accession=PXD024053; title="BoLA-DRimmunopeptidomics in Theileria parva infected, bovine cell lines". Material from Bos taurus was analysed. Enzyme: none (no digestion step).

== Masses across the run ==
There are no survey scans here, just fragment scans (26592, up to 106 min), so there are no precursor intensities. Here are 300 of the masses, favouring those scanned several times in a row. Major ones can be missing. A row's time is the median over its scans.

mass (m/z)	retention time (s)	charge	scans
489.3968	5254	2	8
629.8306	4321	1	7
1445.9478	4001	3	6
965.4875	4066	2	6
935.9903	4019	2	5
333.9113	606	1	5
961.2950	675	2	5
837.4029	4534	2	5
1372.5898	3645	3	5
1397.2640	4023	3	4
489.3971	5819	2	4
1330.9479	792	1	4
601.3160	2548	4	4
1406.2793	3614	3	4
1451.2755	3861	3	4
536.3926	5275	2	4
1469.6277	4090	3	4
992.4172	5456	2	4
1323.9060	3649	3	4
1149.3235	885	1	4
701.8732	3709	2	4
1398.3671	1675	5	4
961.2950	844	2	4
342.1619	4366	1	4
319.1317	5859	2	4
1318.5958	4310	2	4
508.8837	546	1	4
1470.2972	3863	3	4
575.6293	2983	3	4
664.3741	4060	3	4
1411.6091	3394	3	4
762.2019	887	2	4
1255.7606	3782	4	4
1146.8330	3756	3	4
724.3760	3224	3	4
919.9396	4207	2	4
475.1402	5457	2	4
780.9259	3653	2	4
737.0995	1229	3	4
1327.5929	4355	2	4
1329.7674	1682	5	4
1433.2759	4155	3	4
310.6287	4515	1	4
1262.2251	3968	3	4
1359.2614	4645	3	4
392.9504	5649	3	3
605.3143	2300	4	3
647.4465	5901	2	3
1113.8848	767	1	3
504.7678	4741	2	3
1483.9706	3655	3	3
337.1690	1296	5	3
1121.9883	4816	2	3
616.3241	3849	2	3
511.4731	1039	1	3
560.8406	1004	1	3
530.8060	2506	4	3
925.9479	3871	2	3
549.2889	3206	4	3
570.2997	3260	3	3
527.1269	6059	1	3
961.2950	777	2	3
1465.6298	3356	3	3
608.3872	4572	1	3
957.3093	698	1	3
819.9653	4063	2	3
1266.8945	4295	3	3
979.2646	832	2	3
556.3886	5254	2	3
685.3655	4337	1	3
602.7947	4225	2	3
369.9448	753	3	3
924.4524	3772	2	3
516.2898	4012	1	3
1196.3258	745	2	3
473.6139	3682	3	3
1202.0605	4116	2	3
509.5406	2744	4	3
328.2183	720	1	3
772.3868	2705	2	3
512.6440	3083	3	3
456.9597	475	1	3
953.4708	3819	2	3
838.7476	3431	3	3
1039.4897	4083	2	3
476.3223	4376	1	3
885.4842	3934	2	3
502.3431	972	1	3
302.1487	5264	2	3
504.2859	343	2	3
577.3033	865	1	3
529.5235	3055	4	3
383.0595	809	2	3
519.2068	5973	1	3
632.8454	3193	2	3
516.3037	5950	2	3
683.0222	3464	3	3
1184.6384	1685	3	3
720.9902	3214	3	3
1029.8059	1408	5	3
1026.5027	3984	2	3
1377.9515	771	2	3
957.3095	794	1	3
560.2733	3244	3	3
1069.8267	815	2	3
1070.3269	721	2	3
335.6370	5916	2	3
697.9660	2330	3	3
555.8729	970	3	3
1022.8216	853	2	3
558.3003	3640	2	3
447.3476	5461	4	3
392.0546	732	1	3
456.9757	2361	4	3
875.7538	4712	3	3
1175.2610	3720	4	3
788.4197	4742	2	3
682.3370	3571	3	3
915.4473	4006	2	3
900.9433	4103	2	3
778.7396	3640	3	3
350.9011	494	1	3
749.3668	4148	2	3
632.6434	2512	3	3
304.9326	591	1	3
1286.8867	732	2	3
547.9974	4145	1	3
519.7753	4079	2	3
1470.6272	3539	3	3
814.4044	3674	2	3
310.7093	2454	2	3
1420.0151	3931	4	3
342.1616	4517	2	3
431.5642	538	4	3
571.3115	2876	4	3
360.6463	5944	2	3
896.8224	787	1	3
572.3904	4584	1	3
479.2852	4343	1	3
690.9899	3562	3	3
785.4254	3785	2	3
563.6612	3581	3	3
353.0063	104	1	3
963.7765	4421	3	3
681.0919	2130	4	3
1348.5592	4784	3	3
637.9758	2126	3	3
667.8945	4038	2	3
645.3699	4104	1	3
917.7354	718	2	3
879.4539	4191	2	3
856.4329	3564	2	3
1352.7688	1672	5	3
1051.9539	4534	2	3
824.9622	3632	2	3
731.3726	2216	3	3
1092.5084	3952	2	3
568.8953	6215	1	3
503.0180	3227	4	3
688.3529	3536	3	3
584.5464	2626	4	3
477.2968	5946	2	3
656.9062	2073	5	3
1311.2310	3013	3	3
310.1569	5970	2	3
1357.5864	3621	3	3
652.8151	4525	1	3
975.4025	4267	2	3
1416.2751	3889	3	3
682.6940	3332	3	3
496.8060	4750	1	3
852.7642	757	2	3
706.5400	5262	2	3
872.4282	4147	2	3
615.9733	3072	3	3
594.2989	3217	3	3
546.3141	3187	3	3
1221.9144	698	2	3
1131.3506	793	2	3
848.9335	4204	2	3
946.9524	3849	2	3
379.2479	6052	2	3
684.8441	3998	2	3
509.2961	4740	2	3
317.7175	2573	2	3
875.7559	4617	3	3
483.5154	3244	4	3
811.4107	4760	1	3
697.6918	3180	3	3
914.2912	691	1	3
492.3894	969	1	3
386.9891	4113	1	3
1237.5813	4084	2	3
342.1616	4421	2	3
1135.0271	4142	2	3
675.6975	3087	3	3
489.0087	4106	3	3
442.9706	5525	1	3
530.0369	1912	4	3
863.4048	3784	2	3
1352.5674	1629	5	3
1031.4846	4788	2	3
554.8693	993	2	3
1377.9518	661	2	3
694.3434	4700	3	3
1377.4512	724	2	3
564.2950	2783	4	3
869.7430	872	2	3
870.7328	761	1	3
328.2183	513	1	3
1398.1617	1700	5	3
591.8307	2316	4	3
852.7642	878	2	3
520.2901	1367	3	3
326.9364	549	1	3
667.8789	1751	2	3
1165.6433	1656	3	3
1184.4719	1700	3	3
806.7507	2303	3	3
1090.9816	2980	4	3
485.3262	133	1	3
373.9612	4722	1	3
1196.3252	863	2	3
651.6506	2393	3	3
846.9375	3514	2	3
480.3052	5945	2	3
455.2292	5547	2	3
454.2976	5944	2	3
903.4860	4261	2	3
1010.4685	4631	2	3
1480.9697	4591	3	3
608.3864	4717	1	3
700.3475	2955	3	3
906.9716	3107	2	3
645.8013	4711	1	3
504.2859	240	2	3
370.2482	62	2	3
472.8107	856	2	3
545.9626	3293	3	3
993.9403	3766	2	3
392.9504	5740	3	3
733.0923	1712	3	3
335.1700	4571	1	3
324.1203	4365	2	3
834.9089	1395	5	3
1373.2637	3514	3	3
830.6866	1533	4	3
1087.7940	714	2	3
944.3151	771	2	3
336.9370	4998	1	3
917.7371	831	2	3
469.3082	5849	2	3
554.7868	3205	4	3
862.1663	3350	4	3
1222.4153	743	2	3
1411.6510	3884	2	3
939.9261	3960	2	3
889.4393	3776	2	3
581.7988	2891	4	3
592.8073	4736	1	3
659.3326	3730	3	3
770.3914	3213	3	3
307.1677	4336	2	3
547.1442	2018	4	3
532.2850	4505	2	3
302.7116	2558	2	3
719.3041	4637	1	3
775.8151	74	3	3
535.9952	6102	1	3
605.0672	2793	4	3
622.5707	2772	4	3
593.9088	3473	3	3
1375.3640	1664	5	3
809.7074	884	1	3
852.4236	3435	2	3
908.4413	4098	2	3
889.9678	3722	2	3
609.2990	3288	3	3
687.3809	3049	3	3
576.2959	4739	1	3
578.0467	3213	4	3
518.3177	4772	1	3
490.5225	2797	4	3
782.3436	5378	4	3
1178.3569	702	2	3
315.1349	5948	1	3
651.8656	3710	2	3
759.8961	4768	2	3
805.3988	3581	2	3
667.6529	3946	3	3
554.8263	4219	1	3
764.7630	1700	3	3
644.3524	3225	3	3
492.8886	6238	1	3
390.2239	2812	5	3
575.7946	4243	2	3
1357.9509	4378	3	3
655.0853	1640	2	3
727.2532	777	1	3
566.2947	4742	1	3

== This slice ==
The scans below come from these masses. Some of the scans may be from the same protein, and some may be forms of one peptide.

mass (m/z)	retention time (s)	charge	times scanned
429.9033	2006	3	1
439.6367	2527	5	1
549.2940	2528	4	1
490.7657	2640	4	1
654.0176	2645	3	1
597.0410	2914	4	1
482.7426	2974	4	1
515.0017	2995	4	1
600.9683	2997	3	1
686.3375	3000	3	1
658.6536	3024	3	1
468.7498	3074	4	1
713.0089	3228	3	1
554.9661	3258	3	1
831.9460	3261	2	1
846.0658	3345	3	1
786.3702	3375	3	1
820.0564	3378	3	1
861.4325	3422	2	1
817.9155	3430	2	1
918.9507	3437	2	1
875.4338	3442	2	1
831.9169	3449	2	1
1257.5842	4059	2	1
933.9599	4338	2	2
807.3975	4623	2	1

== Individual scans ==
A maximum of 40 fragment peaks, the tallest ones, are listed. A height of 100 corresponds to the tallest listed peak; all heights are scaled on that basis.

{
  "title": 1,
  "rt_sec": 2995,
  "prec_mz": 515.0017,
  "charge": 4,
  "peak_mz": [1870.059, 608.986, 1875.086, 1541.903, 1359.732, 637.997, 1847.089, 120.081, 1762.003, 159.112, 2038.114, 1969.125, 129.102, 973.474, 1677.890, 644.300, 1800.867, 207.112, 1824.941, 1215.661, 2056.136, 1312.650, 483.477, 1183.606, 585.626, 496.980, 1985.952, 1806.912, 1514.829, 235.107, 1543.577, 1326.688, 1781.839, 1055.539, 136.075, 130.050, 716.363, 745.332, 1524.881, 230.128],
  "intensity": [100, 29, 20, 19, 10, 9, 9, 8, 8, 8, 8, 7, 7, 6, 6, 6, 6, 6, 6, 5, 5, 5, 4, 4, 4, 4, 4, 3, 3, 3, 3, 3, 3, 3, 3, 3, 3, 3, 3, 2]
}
Proposed peptide: AWGAFRHFPLEQDKPEE 90%
Matched peaks: immonium F (120.081), y1-H2O (130.050), a2 (230.128), y6 (745.332), b8 (973.474), b10 (1183.606), b11 (1312.650), y15-H2O (1781.839), y16 (1985.952)
Probable co-eluting peptide: SVLRIQPLRVQRDEAIY, charge 4, m/z 514.80; its peaks: y11 (1359.732), b15 (1762.003), y15 (1870.059), b16 (1875.086), y16 (1969.125)

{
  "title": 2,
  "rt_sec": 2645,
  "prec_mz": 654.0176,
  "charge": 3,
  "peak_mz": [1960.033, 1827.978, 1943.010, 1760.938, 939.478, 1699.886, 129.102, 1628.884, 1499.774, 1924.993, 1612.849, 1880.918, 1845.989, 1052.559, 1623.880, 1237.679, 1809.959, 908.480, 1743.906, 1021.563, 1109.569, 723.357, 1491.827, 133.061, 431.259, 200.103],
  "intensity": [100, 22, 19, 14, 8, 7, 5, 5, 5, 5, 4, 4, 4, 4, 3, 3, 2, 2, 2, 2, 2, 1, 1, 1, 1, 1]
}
Proposed peptide: AQHGRFLEIGKFDLSKN 99%
Matched peaks: y1 (133.061), b2 (200.103), y6 (723.357), y8 (908.480), b8 (939.478), y9 (1021.563), b9 (1052.559), b11 (1237.679), b13 (1499.774), b14 (1612.849), y14 (1623.880), b15 (1699.886), y15-NH3 (1743.906), y15 (1760.938), b16-H2O (1809.959), b16 (1827.978), precursor (1960.033)

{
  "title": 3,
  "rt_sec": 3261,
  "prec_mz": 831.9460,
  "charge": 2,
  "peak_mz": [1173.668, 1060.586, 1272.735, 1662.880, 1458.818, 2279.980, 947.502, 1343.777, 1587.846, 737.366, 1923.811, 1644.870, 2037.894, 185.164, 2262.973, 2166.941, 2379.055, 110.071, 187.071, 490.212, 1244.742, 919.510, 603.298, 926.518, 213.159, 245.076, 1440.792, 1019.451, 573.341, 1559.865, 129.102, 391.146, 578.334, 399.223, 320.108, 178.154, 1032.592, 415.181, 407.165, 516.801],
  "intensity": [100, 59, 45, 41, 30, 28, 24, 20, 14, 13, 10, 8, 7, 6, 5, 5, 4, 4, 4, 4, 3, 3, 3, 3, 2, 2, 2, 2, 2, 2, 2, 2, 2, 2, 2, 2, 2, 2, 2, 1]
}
Proposed peptide: HSDRIQPIILVADEG 99%
Matched peaks: immonium H (110.071), internal LV-CO (185.164), y2-H2O (187.071), internal LV (213.159), internal DE (245.076), y3 (320.108), y4 (391.146), internal LVAD (399.223), internal VADE (415.181), y5 (490.212), b10-H2O(2+) (578.334), y6 (603.298), b6 (737.366), a8 (919.510), y9 (926.518), b8 (947.502), a9 (1032.592), b9 (1060.586), b10 (1173.668), a11 (1244.742), b11 (1272.735), b12 (1343.777), b13-H2O (1440.792), b14 (1587.846), precursor (1662.880)

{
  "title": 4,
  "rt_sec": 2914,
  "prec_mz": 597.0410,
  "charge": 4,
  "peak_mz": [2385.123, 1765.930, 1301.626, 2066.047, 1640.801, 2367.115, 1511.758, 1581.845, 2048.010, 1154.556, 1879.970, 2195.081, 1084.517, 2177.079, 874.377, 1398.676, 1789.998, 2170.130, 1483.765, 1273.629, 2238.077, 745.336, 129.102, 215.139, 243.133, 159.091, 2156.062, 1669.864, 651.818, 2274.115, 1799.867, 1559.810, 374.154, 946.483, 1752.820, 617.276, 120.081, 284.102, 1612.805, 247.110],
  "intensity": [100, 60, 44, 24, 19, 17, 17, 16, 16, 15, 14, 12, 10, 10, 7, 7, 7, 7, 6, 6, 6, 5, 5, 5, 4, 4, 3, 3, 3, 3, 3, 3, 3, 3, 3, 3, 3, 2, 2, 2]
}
Compared with scan 1, this peptide measures about 328.16 Da heavier. The peaks in common include that scan's y6. Moved by the same mass: scan 1's b8 to 1301.626 (b11 here), b10 to 1511.758 (b13 here), b11 to 1640.801 (b14 here).
Proposed peptide: RDGAWGAFRHFPLEQDKPEE 90%
Matched peaks: immonium F (120.081), immonium W (159.091), y3 (374.154), y5 (617.276), y6 (745.336), y7 (874.377), y9 (1084.517), b10 (1154.556), a11 (1273.629), b11 (1301.626), b12 (1398.676), a13 (1483.765), b13 (1511.758), a14 (1612.805), b14 (1640.801), y15 (1799.867), b19 (2238.077), precursor (2385.123)

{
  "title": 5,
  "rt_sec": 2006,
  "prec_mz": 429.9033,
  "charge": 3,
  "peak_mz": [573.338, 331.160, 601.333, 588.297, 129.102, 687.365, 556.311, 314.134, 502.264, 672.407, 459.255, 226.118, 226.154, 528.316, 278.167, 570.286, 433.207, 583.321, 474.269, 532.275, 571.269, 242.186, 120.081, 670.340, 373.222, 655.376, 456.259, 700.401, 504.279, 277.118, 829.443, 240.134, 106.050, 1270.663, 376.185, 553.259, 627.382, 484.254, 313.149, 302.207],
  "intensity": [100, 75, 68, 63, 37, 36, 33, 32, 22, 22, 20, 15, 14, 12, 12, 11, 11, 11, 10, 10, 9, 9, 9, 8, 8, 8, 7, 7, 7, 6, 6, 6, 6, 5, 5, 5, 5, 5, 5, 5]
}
Proposed peptide: PKFEVVEKPQS 98%
Matched peaks: y1 (106.050), immonium F (120.081), internal PQ (226.118), b2 (226.154), internal FE (277.118), y3-H2O (313.149), y3-NH3 (314.134), y3 (331.160), b3 (373.222), internal FEV (376.185), y4 (459.255), a4 (474.269), b4-H2O (484.254), b4 (502.264), internal KFEV (504.279), y5-H2O (570.286), y5-NH3 (571.269), a5 (573.338), b5-H2O (583.321), y5 (588.297), b5 (601.333), y6-NH3 (670.340), a6 (672.407), y6 (687.365), b6 (700.401), b7 (829.443)

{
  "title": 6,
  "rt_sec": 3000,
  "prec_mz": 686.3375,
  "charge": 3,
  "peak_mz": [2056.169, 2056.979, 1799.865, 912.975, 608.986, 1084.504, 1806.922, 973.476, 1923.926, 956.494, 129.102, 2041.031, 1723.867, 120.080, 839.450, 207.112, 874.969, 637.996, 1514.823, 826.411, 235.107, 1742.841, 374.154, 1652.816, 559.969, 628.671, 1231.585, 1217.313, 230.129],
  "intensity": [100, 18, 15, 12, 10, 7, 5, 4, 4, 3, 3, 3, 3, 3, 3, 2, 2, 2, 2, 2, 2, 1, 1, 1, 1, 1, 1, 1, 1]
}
Relative to scan 4, this peptide measures about 328.14 Da lighter. Shared peaks include scan 4's y3, y9 and y15. Moved by the same mass: that scan's b10 to 826.411 (b7 here), b11 to 973.476 (b8 here).
Proposed peptide: AWGAFRHFPLEQDKPEE 90%
Matched peaks: immonium F (120.080), a2 (230.129), y3 (374.154), b7 (826.411), b8 (973.476), y9 (1084.504), y10 (1231.585), y14 (1742.841), y15 (1799.865), precursor (2056.979)

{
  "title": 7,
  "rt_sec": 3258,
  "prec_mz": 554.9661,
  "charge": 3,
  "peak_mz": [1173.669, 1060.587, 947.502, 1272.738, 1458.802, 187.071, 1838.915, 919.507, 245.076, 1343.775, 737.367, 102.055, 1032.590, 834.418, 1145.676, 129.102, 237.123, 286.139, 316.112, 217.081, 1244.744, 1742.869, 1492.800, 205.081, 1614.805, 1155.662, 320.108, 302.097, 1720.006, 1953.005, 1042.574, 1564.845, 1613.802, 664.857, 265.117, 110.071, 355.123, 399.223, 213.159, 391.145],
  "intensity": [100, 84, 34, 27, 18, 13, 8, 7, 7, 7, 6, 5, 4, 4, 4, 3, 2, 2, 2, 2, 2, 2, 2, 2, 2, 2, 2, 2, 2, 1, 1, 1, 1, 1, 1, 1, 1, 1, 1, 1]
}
Same neutral mass as scan 3, in a different charge state and at about the same time. Recurring here: scan 3's b6, b8, b9, b10, b11, b12, y3 and y4.
Proposed peptide: HSDRIQPIILVADEG 99%
Matched peaks: immonium E (102.055), immonium H (110.071), y2-H2O (187.071), y2 (205.081), internal LV (213.159), internal DE-CO (217.081), internal DE (245.076), internal VAD (286.139), y3-H2O (302.097), internal ADE (316.112), y3 (320.108), y4 (391.145), internal LVAD (399.223), b6 (737.367), b7 (834.418), a8 (919.507), b8 (947.502), a9 (1032.590), b9-H2O (1042.574), b9 (1060.587), a10 (1145.676), b10-H2O (1155.662), b10 (1173.669), a11 (1244.744), b11 (1272.738), b12 (1343.775), b13 (1458.802)

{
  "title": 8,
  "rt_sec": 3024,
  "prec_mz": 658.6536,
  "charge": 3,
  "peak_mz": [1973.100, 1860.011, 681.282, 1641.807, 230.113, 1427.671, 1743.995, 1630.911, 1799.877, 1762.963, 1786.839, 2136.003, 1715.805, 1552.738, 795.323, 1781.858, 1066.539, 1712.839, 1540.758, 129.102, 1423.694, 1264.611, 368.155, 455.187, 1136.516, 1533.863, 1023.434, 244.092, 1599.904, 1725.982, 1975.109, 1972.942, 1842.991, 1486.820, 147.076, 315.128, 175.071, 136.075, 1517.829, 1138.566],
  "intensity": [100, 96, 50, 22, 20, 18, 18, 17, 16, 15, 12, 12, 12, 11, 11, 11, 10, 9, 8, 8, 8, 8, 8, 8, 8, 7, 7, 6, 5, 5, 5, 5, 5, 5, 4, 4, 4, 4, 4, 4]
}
Proposed peptide: SSSATIYKIDINPESPDH 99%
Matched peaks: immonium Y (136.075), a2 (147.076), b2 (175.071), b3-H2O (244.092), b4-H2O (315.128), y3 (368.155), y4 (455.187), y6 (681.282), y7 (795.323), y9 (1023.434), b10 (1066.539), y10 (1136.516), y11 (1264.611), y12 (1427.671), y13 (1540.758), y14 (1641.807), y15 (1712.839), y16-H2O (1781.858), y16 (1799.877)

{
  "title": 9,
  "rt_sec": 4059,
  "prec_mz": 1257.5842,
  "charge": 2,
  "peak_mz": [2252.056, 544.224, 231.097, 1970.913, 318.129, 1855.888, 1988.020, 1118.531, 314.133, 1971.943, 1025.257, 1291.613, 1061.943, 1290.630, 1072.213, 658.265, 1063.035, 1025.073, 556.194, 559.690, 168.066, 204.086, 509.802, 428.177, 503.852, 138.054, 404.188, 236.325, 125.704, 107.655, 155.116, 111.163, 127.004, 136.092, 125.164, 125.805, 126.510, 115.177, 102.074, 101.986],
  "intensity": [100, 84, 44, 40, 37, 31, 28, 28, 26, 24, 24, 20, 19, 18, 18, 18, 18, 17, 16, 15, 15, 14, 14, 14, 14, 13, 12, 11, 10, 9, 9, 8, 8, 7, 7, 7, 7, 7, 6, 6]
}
Proposed peptide: DFPSGSSSSSATIYKIDINPESPD 90%
Matched peaks: y2 (231.097), internal PES (314.133), y3 (318.129), internal NPES (428.177), y5 (544.224), y6 (658.265), b19 (1970.913), y22 (2252.056)

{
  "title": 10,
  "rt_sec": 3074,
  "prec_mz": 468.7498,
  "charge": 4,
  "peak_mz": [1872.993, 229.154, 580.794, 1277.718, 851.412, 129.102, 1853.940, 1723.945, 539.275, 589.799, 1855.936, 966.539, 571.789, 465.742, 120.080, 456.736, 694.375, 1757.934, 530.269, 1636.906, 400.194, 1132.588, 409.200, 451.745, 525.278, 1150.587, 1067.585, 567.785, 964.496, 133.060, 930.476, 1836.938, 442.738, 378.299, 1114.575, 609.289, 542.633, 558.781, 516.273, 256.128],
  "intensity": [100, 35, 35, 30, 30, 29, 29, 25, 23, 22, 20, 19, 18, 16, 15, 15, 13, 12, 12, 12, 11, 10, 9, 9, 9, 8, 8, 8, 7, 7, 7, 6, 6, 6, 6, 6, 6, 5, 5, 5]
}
Relative to scan 2, the neutral mass is about 88.06 Da lighter. The peaks in common include scan 2's y1. Moved by the same mass: that scan's b8 to 851.412 (b7 here), b9 to 964.496 (b8 here).
Proposed peptide: (pyro)-QHGRFLEIGKFDLSKN 90%
Matched peaks: immonium F (120.080), y1 (133.060), b5 (609.289), b7 (851.412), b8 (964.496), b10-NH3 (1132.588)

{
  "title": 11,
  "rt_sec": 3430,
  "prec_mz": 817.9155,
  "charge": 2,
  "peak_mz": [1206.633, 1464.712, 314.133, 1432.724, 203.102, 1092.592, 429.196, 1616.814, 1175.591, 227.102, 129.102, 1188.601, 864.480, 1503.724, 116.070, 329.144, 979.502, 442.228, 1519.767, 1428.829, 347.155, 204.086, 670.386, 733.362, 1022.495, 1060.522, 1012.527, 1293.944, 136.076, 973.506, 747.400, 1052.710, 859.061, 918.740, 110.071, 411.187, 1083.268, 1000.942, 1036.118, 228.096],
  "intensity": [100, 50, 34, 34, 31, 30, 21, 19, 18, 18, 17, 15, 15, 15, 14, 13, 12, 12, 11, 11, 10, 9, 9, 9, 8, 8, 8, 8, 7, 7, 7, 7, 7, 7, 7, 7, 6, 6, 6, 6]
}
Proposed peptide: SSATIYKIDINPESP 99%
Matched peaks: y1 (116.070), immonium Y (136.076), y2 (203.102), internal PE (227.102), b3-H2O (228.096), y3-H2O (314.133), b4-H2O (329.144), b4 (347.155), y4-H2O (411.187), y4 (429.196), b5-H2O (442.228), b8 (864.480), b9 (979.502), y9 (1012.527), b10 (1092.592), y10 (1175.591), b11 (1206.633), b13 (1432.724), b14 (1519.767)

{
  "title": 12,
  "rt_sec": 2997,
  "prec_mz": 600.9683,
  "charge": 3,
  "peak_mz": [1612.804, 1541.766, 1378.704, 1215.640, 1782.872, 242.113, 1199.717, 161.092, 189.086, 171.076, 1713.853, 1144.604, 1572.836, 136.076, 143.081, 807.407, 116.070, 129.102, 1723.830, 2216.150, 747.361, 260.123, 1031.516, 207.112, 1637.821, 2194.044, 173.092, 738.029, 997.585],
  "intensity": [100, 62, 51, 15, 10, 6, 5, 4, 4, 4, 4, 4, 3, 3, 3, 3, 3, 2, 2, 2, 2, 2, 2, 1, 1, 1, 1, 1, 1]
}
Proposed peptide: STAYYALMVRGRMQPG 99%
Matched peaks: immonium Y (136.076), a2 (161.092), b2-H2O (171.076), y2 (173.092), b2 (189.086), b3-H2O (242.113), b3 (260.123), y9 (1031.516), y10 (1144.604), y11 (1215.640), y12 (1378.704), y13 (1541.766), y14 (1612.804), y15 (1713.853)

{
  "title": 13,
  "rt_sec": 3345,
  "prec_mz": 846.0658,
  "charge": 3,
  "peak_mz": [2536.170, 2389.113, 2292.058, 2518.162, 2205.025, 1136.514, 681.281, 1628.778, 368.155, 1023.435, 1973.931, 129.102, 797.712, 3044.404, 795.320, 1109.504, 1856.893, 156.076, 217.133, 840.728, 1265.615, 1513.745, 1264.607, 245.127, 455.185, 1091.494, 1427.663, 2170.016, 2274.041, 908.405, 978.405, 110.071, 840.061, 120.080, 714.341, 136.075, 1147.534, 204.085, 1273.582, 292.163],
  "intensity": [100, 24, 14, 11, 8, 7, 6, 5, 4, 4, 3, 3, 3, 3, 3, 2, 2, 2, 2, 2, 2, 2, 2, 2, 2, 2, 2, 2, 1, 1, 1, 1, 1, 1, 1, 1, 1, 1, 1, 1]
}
Compared with scan 8, the neutral mass is about 562.24 Da heavier. Shared peaks include scan 8's y3, y4, y6, y7, y9, y10, y11 and y12. Moved by the same mass: that scan's b10 to 1628.778 (b16 here).
Proposed peptide: FPSGSSSSSATIYKIDINPESPDH 99%
Matched peaks: immonium H (110.071), immonium F (120.080), immonium Y (136.075), y1 (156.076), a2 (217.133), b2 (245.127), internal YK (292.163), y3 (368.155), y4 (455.185), y6 (681.281), y12(2+) (714.341), y7 (795.320), precursor-H2O(3+) (840.061), y8 (908.405), b11-H2O (978.405), y9 (1023.435), b12-H2O (1091.494), b12 (1109.504), y10 (1136.514), y11 (1264.607), y11+i (1265.615), y12 (1427.663), b15 (1513.745), b16 (1628.778), y18 (1973.931), y21 (2205.025), y22-H2O (2274.041), y22 (2292.058), y23 (2389.113), precursor (2536.170)

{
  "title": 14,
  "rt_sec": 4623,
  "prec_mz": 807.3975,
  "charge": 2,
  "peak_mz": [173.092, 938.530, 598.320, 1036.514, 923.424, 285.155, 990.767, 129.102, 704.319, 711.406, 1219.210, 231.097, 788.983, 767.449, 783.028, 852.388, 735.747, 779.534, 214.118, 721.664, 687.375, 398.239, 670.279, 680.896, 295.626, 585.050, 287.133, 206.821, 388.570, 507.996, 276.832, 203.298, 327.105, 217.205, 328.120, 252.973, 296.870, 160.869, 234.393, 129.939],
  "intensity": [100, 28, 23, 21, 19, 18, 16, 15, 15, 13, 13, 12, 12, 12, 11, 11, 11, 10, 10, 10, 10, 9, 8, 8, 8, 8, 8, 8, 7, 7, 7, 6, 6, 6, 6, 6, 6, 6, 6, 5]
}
Proposed peptide: AAAAIEALNIMEENPG 99%
Matched peaks: y2 (173.092), b3 (214.118), b4 (285.155), y3 (287.133), b5 (398.239), b7 (598.320), b8 (711.406), b10 (938.530)

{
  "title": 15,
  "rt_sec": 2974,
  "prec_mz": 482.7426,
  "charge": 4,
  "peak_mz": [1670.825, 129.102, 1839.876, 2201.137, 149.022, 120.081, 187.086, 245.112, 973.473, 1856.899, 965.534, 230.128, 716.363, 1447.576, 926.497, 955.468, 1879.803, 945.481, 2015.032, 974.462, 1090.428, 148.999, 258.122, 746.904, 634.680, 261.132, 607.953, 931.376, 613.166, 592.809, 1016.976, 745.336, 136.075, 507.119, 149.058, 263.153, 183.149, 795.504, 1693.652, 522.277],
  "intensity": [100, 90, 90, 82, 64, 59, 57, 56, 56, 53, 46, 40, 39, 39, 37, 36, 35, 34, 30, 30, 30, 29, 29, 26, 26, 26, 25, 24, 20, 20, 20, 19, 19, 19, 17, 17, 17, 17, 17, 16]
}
Against scan 6, the neutral mass is about 129.05 Da lighter. The peaks in common include that scan's b8. Shifted by that mass: that scan's y9 to 955.468 (y8 here), y15 to 1670.825 (y14 here).
Proposed peptide: AWGAFRHFPLEQDKPE 90%
Matched peaks: immonium F (120.081), a2 (230.128), y2 (245.112), b2 (258.122), y6 (745.336), a8 (945.481), y8 (955.468), b8 (973.473), y14 (1670.825), y15-NH3 (1839.876), y15 (1856.899)

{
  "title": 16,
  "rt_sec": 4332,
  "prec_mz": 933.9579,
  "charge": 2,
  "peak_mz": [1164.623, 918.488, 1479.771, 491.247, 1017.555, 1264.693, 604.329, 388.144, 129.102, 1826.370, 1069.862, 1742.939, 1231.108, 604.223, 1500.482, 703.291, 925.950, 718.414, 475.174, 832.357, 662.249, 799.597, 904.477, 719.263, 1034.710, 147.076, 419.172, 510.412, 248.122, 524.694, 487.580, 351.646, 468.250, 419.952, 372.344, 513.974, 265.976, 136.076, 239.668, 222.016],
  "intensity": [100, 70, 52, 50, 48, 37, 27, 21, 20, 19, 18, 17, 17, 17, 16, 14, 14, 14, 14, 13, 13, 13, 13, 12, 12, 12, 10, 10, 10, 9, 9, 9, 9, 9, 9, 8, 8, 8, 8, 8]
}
Proposed peptide: DSGQSEVFVSNILKDTQ 99%
Matched peaks: y1 (147.076), y2 (248.122), b4 (388.144), b5 (475.174), y4 (491.247), b6 (604.223), y5 (604.329), b7 (703.291), b8-H2O (832.357), y8 (918.488), y9 (1017.555), y10 (1164.623), y13 (1479.771)

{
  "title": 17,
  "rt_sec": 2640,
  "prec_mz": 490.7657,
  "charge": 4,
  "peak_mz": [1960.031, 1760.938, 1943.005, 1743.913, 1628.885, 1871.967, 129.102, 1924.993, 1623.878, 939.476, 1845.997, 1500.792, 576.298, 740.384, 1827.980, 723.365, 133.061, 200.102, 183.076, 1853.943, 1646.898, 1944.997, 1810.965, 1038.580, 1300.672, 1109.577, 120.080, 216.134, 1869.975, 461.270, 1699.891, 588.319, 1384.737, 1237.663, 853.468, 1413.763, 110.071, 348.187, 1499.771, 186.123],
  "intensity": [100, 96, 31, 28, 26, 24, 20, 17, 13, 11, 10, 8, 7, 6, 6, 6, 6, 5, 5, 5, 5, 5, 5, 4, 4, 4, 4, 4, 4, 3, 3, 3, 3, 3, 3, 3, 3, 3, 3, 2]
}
The same neutral mass as scan 2, at another charge and at about the same time. Shared peaks include scan 2's b8, b13, b15, b16, y1, y6, y14 and y15.
Proposed peptide: AQHGRFLEIGKFDLSKN 99%
Matched peaks: immonium H (110.071), immonium F (120.080), y1 (133.061), b2-NH3 (183.076), internal GK (186.123), b2 (200.102), internal SK (216.134), y3 (348.187), y4 (461.270), y5 (576.298), y6 (723.365), b8 (939.476), b10 (1109.577), b12 (1384.737), b13 (1499.771), y14 (1623.878), b15 (1699.891), y15-NH3 (1743.913), y15 (1760.938), b16-NH3 (1810.965), b16 (1827.980), y16-NH3 (1871.967), precursor (1960.031)

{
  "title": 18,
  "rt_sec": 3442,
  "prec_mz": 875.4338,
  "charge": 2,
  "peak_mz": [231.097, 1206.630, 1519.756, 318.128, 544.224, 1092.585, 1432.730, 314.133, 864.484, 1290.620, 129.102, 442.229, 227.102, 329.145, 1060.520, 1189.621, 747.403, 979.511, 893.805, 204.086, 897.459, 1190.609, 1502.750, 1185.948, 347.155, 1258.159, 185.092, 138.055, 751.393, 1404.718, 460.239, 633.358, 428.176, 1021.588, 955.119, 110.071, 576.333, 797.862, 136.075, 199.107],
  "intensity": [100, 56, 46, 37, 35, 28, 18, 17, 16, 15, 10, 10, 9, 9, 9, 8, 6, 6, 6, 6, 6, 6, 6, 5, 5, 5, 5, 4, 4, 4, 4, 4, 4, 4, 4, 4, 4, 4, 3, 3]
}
Relative to scan 11, this peptide measures about 115.04 Da heavier. Shared peaks include scan 11's b4, b8, b9, b10, b11, b13 and b14. Moved by the same mass: scan 11's y4 to 544.224 (y5 here), y10 to 1290.620 (y11 here).
Proposed peptide: SSATIYKIDINPESPD 99%
Matched peaks: immonium Y (136.075), internal SP (185.092), internal PE-CO (199.107), internal PE (227.102), y2 (231.097), internal PES (314.133), y3 (318.128), b4-H2O (329.145), b4 (347.155), internal NPES (428.176), b5-H2O (442.229), b5 (460.239), y5 (544.224), b7 (751.393), b8 (864.484), b9 (979.511), b10 (1092.585), b11-NH3 (1189.621), b11 (1206.630), y11 (1290.620), b13 (1432.730), b14-NH3 (1502.750), b14 (1519.756)

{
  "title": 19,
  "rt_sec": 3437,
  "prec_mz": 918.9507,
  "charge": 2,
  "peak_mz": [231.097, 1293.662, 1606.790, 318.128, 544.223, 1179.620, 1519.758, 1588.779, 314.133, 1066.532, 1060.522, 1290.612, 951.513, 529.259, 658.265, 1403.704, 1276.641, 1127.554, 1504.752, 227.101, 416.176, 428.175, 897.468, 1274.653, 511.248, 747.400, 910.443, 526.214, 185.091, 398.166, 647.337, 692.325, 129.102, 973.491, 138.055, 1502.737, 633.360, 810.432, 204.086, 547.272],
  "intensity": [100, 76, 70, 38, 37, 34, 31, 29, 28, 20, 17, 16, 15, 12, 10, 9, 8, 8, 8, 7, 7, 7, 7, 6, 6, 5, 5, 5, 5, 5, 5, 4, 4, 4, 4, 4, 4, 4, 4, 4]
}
Against scan 18, this peptide measures about 87.03 Da heavier. Recurring here: scan 18's y2, y3, y5 and y11. Shifted by that mass: scan 18's b5 to 547.272 (b6 here), b8 to 951.513 (b9 here), b9 to 1066.532 (b10 here), b10 to 1179.620 (b11 here), b11 to 1293.662 (b12 here).
Proposed peptide: SSSATIYKIDINPESPD 99%
Matched peaks: internal SP (185.091), internal PE (227.101), y2 (231.097), internal PES (314.133), y3 (318.128), b5-H2O (416.176), internal NPES (428.175), y5-H2O (526.214), b6-H2O (529.259), y5 (544.223), b6 (547.272), b12(2+) (647.337), y6 (658.265), b7-H2O (692.325), b9 (951.513), b10 (1066.532), y10 (1127.554), b11 (1179.620), b12-NH3 (1276.641), y11 (1290.612), b12 (1293.662), y12 (1403.704), b14-NH3 (1502.737), y13 (1504.752), b14 (1519.758), b15-H2O (1588.779), b15 (1606.790)

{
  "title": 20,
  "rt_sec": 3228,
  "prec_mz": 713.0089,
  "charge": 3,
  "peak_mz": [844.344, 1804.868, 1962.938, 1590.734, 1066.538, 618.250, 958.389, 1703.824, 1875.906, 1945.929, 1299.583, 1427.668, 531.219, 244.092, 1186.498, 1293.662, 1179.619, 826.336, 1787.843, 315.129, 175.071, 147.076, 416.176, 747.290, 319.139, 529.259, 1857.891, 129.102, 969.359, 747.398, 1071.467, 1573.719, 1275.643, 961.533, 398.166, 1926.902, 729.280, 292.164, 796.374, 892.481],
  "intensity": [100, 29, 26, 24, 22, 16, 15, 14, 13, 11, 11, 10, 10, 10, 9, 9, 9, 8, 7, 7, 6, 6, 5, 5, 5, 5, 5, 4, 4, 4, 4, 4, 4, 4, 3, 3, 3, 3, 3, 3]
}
Relative to scan 8, the neutral mass is about 163.07 Da heavier. Shared peaks include scan 8's b2 and b10. Shifted by that mass: that scan's y3 to 531.219 (y4 here), y4 to 618.250 (y5 here), y6 to 844.344 (y7 here), y7 to 958.389 (y8 here), y9 to 1186.498 (y10 here).
Proposed peptide: SSSATIYKIDINPESPDHY 99%
Matched peaks: a2 (147.076), b2 (175.071), b3-H2O (244.092), internal YK (292.164), b4-H2O (315.129), y2 (319.139), b5-H2O (416.176), b6-H2O (529.259), y4 (531.219), y5 (618.250), y6-H2O (729.280), y6 (747.290), y7-H2O (826.336), y7 (844.344), y8 (958.389), b10 (1066.538), y9 (1071.467), b11 (1179.619), y10 (1186.498), b12-H2O (1275.643), b12 (1293.662), y11 (1299.583), y12 (1427.668), y13-NH3 (1573.719), y13 (1590.734), y15-NH3 (1787.843), y15 (1804.868), y16-H2O (1857.891), y16 (1875.906), y17-NH3 (1945.929), y17 (1962.938)

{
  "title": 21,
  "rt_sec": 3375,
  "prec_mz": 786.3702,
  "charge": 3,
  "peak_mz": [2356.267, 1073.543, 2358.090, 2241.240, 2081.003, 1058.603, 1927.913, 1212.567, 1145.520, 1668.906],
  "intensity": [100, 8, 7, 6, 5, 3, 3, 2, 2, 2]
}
Proposed peptide: DGAWGAFRHFPLEQDKPEEQ 60%
Matched peaks: b10 (1145.520), y10 (1212.567), y16 (1927.913)

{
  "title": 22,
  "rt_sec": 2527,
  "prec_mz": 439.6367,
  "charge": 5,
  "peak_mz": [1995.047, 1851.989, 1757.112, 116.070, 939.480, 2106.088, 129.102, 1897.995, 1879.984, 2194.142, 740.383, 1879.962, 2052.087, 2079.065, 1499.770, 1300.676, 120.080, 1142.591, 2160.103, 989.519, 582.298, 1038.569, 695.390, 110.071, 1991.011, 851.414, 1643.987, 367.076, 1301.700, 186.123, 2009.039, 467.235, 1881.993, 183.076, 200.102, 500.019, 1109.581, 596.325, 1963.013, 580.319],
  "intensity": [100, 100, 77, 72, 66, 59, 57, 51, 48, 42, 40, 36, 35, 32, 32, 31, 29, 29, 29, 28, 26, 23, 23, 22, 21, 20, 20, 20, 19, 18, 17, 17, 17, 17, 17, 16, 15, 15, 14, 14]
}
Against scan 17, this peptide measures about 234.11 Da heavier. The peaks in common include scan 17's b2, b8, b10 and b13. Moved by the same mass: that scan's y3 to 582.298 (y5 here), y15 to 1995.047 (y17 here).
Proposed peptide: AQHGRFLEIGKFDLSKNHP 90%
Matched peaks: immonium H (110.071), y1 (116.070), immonium F (120.080), b2-NH3 (183.076), internal GK (186.123), b2 (200.102), internal SKNH (467.235), y5 (582.298), b8 (939.480), y17-NH3(2+) (989.519), b10 (1109.581), y10 (1142.591), b13 (1499.770), y17 (1995.047), b18 (2079.065), y18-NH3 (2106.088), precursor (2194.142)

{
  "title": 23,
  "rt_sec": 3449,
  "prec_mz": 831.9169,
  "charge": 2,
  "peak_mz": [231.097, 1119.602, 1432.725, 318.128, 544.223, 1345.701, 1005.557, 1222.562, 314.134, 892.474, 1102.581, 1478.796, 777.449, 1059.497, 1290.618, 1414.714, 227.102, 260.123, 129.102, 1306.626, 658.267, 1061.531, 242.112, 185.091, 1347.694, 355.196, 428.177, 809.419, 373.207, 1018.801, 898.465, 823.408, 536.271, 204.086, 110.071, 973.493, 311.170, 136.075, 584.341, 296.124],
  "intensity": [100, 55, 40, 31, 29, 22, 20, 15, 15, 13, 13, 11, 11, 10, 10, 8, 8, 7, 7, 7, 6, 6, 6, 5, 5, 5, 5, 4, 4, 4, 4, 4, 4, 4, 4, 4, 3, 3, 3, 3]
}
Compared with scan 18, the neutral mass is about 87.03 Da lighter. The peaks in common include that scan's y2, y3, y5 and y11. Moved by the same mass: scan 18's b4 to 260.123 (b3 here), b5 to 373.207 (b4 here), b8 to 777.449 (b7 here), b9 to 892.474 (b8 here), b10 to 1005.557 (b9 here).
Proposed peptide: SATIYKIDINPESPD 99%
Matched peaks: immonium Y (136.075), internal SP (185.091), internal PE (227.102), y2 (231.097), b3-H2O (242.112), b3 (260.123), internal PES-H2O (296.124), internal PES (314.134), y3 (318.128), b4-H2O (355.196), b4 (373.207), internal NPES (428.177), b5 (536.271), y5 (544.223), y6 (658.267), b7 (777.449), b8 (892.474), b9 (1005.557), b10-NH3 (1102.581), b10 (1119.602), y11 (1290.618), b12 (1345.701), b13-H2O (1414.714), b13 (1432.725)

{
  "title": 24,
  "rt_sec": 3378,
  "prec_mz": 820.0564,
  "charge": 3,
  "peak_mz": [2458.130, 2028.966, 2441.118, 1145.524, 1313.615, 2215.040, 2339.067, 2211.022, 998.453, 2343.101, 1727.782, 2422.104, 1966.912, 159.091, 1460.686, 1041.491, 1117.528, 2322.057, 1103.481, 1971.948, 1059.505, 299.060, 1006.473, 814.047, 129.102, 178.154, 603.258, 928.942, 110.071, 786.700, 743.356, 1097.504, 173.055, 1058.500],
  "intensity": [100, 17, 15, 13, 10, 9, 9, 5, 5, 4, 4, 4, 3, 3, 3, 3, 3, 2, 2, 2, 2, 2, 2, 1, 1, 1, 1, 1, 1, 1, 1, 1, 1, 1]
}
Proposed peptide: DGAWGAFRHFPLEQDKPEEQT 99%
Matched peaks: immonium H (110.071), immonium W (159.091), b2 (173.055), y5 (603.258), precursor-H2O(3+) (814.047), b9 (998.453), y17-NH3(2+) (1006.473), b18(2+) (1041.491), b19-NH3(2+) (1097.504), y9 (1103.481), a10 (1117.528), b10 (1145.524), y11 (1313.615), y12 (1460.686), b15 (1727.782), y16 (1971.948), y17 (2028.966), b19 (2211.022), y18 (2215.040), b20-NH3 (2322.057), b20 (2339.067), y20 (2343.101), precursor (2458.130)

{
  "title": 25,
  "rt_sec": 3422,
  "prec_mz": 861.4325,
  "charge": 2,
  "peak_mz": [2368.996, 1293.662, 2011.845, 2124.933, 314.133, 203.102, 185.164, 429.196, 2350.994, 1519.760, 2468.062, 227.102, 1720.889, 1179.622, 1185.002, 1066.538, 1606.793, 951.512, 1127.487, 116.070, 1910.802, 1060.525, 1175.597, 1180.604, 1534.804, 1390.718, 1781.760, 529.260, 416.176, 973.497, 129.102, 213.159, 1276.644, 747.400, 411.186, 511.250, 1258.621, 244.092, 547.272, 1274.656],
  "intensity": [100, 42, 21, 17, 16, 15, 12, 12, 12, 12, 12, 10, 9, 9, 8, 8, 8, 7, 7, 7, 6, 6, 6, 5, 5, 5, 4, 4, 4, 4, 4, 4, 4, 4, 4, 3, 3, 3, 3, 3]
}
Against scan 11, the neutral mass is about 87.03 Da heavier. Shared peaks include that scan's y1, y2, y4 and y10. Shifted by that mass: scan 11's b8 to 951.512 (b9 here), b9 to 1066.538 (b10 here), b10 to 1179.622 (b11 here), b11 to 1293.662 (b12 here), b13 to 1519.760 (b14 here).
Proposed peptide: SSSATIYKIDINPESP 99%
Matched peaks: y1 (116.070), y2 (203.102), b3-H2O (244.092), y3-H2O (314.133), y4-H2O (411.186), b5-H2O (416.176), y4 (429.196), b6-H2O (529.260), b6 (547.272), b9 (951.512), b10 (1066.538), y10 (1175.597), b11 (1179.622), b12-NH3 (1276.644), b12 (1293.662), b13 (1390.718), b14 (1519.760), b15 (1606.793)

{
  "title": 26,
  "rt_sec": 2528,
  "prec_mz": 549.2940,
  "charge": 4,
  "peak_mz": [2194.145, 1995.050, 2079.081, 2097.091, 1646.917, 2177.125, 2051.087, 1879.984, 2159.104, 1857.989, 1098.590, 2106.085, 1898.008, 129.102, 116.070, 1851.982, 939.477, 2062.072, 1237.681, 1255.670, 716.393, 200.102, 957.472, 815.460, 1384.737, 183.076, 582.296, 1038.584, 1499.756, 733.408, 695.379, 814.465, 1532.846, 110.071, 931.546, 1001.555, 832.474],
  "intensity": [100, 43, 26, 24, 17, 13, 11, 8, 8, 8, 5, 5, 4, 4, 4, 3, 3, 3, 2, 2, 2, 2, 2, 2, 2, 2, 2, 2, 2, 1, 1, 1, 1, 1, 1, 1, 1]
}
Same neutral mass as scan 22, at another charge and at about the same time. The peaks in common include that scan's b2, b8, b13, b18, y1, y5 and y17.
Proposed peptide: AQHGRFLEIGKFDLSKNHP 90%
Matched peaks: immonium H (110.071), y1 (116.070), b2-NH3 (183.076), b2 (200.102), y5 (582.296), y6 (695.379), b8 (939.477), y8 (957.472), b11 (1237.681), y11 (1255.670), b12 (1384.737), b13 (1499.756), y16 (1857.989), y17 (1995.050), a18 (2051.087), b18-NH3 (2062.072), b18 (2079.081), y18-NH3 (2106.085), precursor (2194.145)

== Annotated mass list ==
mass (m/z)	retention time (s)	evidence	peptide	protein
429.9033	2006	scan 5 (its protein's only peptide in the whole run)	PKFEVVEKPQS	ATP5PF (rests on one peptide)
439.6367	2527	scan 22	AQHGRFLEIGKFDLSKNHP	FASN
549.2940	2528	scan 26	AQHGRFLEIGKFDLSKNHP	FASN
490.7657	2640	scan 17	AQHGRFLEIGKFDLSKN	FASN
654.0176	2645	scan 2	AQHGRFLEIGKFDLSKN	FASN
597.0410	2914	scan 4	RDGAWGAFRHFPLEQDKPEE	FASN
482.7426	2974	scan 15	AWGAFRHFPLEQDKPE	FASN
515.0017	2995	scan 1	AWGAFRHFPLEQDKPEE	FASN
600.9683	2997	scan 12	STAYYALMVRGRMQPG	FASN
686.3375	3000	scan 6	AWGAFRHFPLEQDKPEE	FASN
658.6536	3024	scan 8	SSSATIYKIDINPESPDH	FASN
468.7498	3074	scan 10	(pyro)-QHGRFLEIGKFDLSKN	FASN
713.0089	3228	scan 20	SSSATIYKIDINPESPDHY	FASN
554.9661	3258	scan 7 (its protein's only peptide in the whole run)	HSDRIQPIILVADEG	ENPP4 (rests on one peptide)
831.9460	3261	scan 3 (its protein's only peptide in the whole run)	HSDRIQPIILVADEG	ENPP4 (rests on one peptide)
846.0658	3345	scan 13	FPSGSSSSSATIYKIDINPESPDH	FASN
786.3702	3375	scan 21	DGAWGAFRHFPLEQDKPEEQ (uncertain)	FASN, if the peptide is right
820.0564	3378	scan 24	DGAWGAFRHFPLEQDKPEEQT	FASN
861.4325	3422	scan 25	SSSATIYKIDINPESP	FASN
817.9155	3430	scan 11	SSATIYKIDINPESP	FASN
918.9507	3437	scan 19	SSSATIYKIDINPESPD	FASN
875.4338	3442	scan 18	SSATIYKIDINPESPD	FASN
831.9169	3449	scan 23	SATIYKIDINPESPD	FASN
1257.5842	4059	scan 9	DFPSGSSSSSATIYKIDINPESPD	FASN
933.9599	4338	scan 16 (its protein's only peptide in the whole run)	DSGQSEVFVSNILKDTQ	STX4 (rests on one peptide)
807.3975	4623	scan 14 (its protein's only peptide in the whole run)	AAAAIEALNIMEENPG	SPTLC1 (rests on one peptide)

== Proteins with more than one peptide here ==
- Scans 1, 2, 4, 6, 8, 9, 10, 11, 12, 13, 15, 17, 18, 19, 20, 22, 23, 24, 25 and 26: 17 peptides of Fatty acid synthase (FASN, Q71SP7). These scans cover residues 849-874, 1509-1530, 1655-1670 and 1763-1781 of its 2513 residues. Scan 21 may belong here too.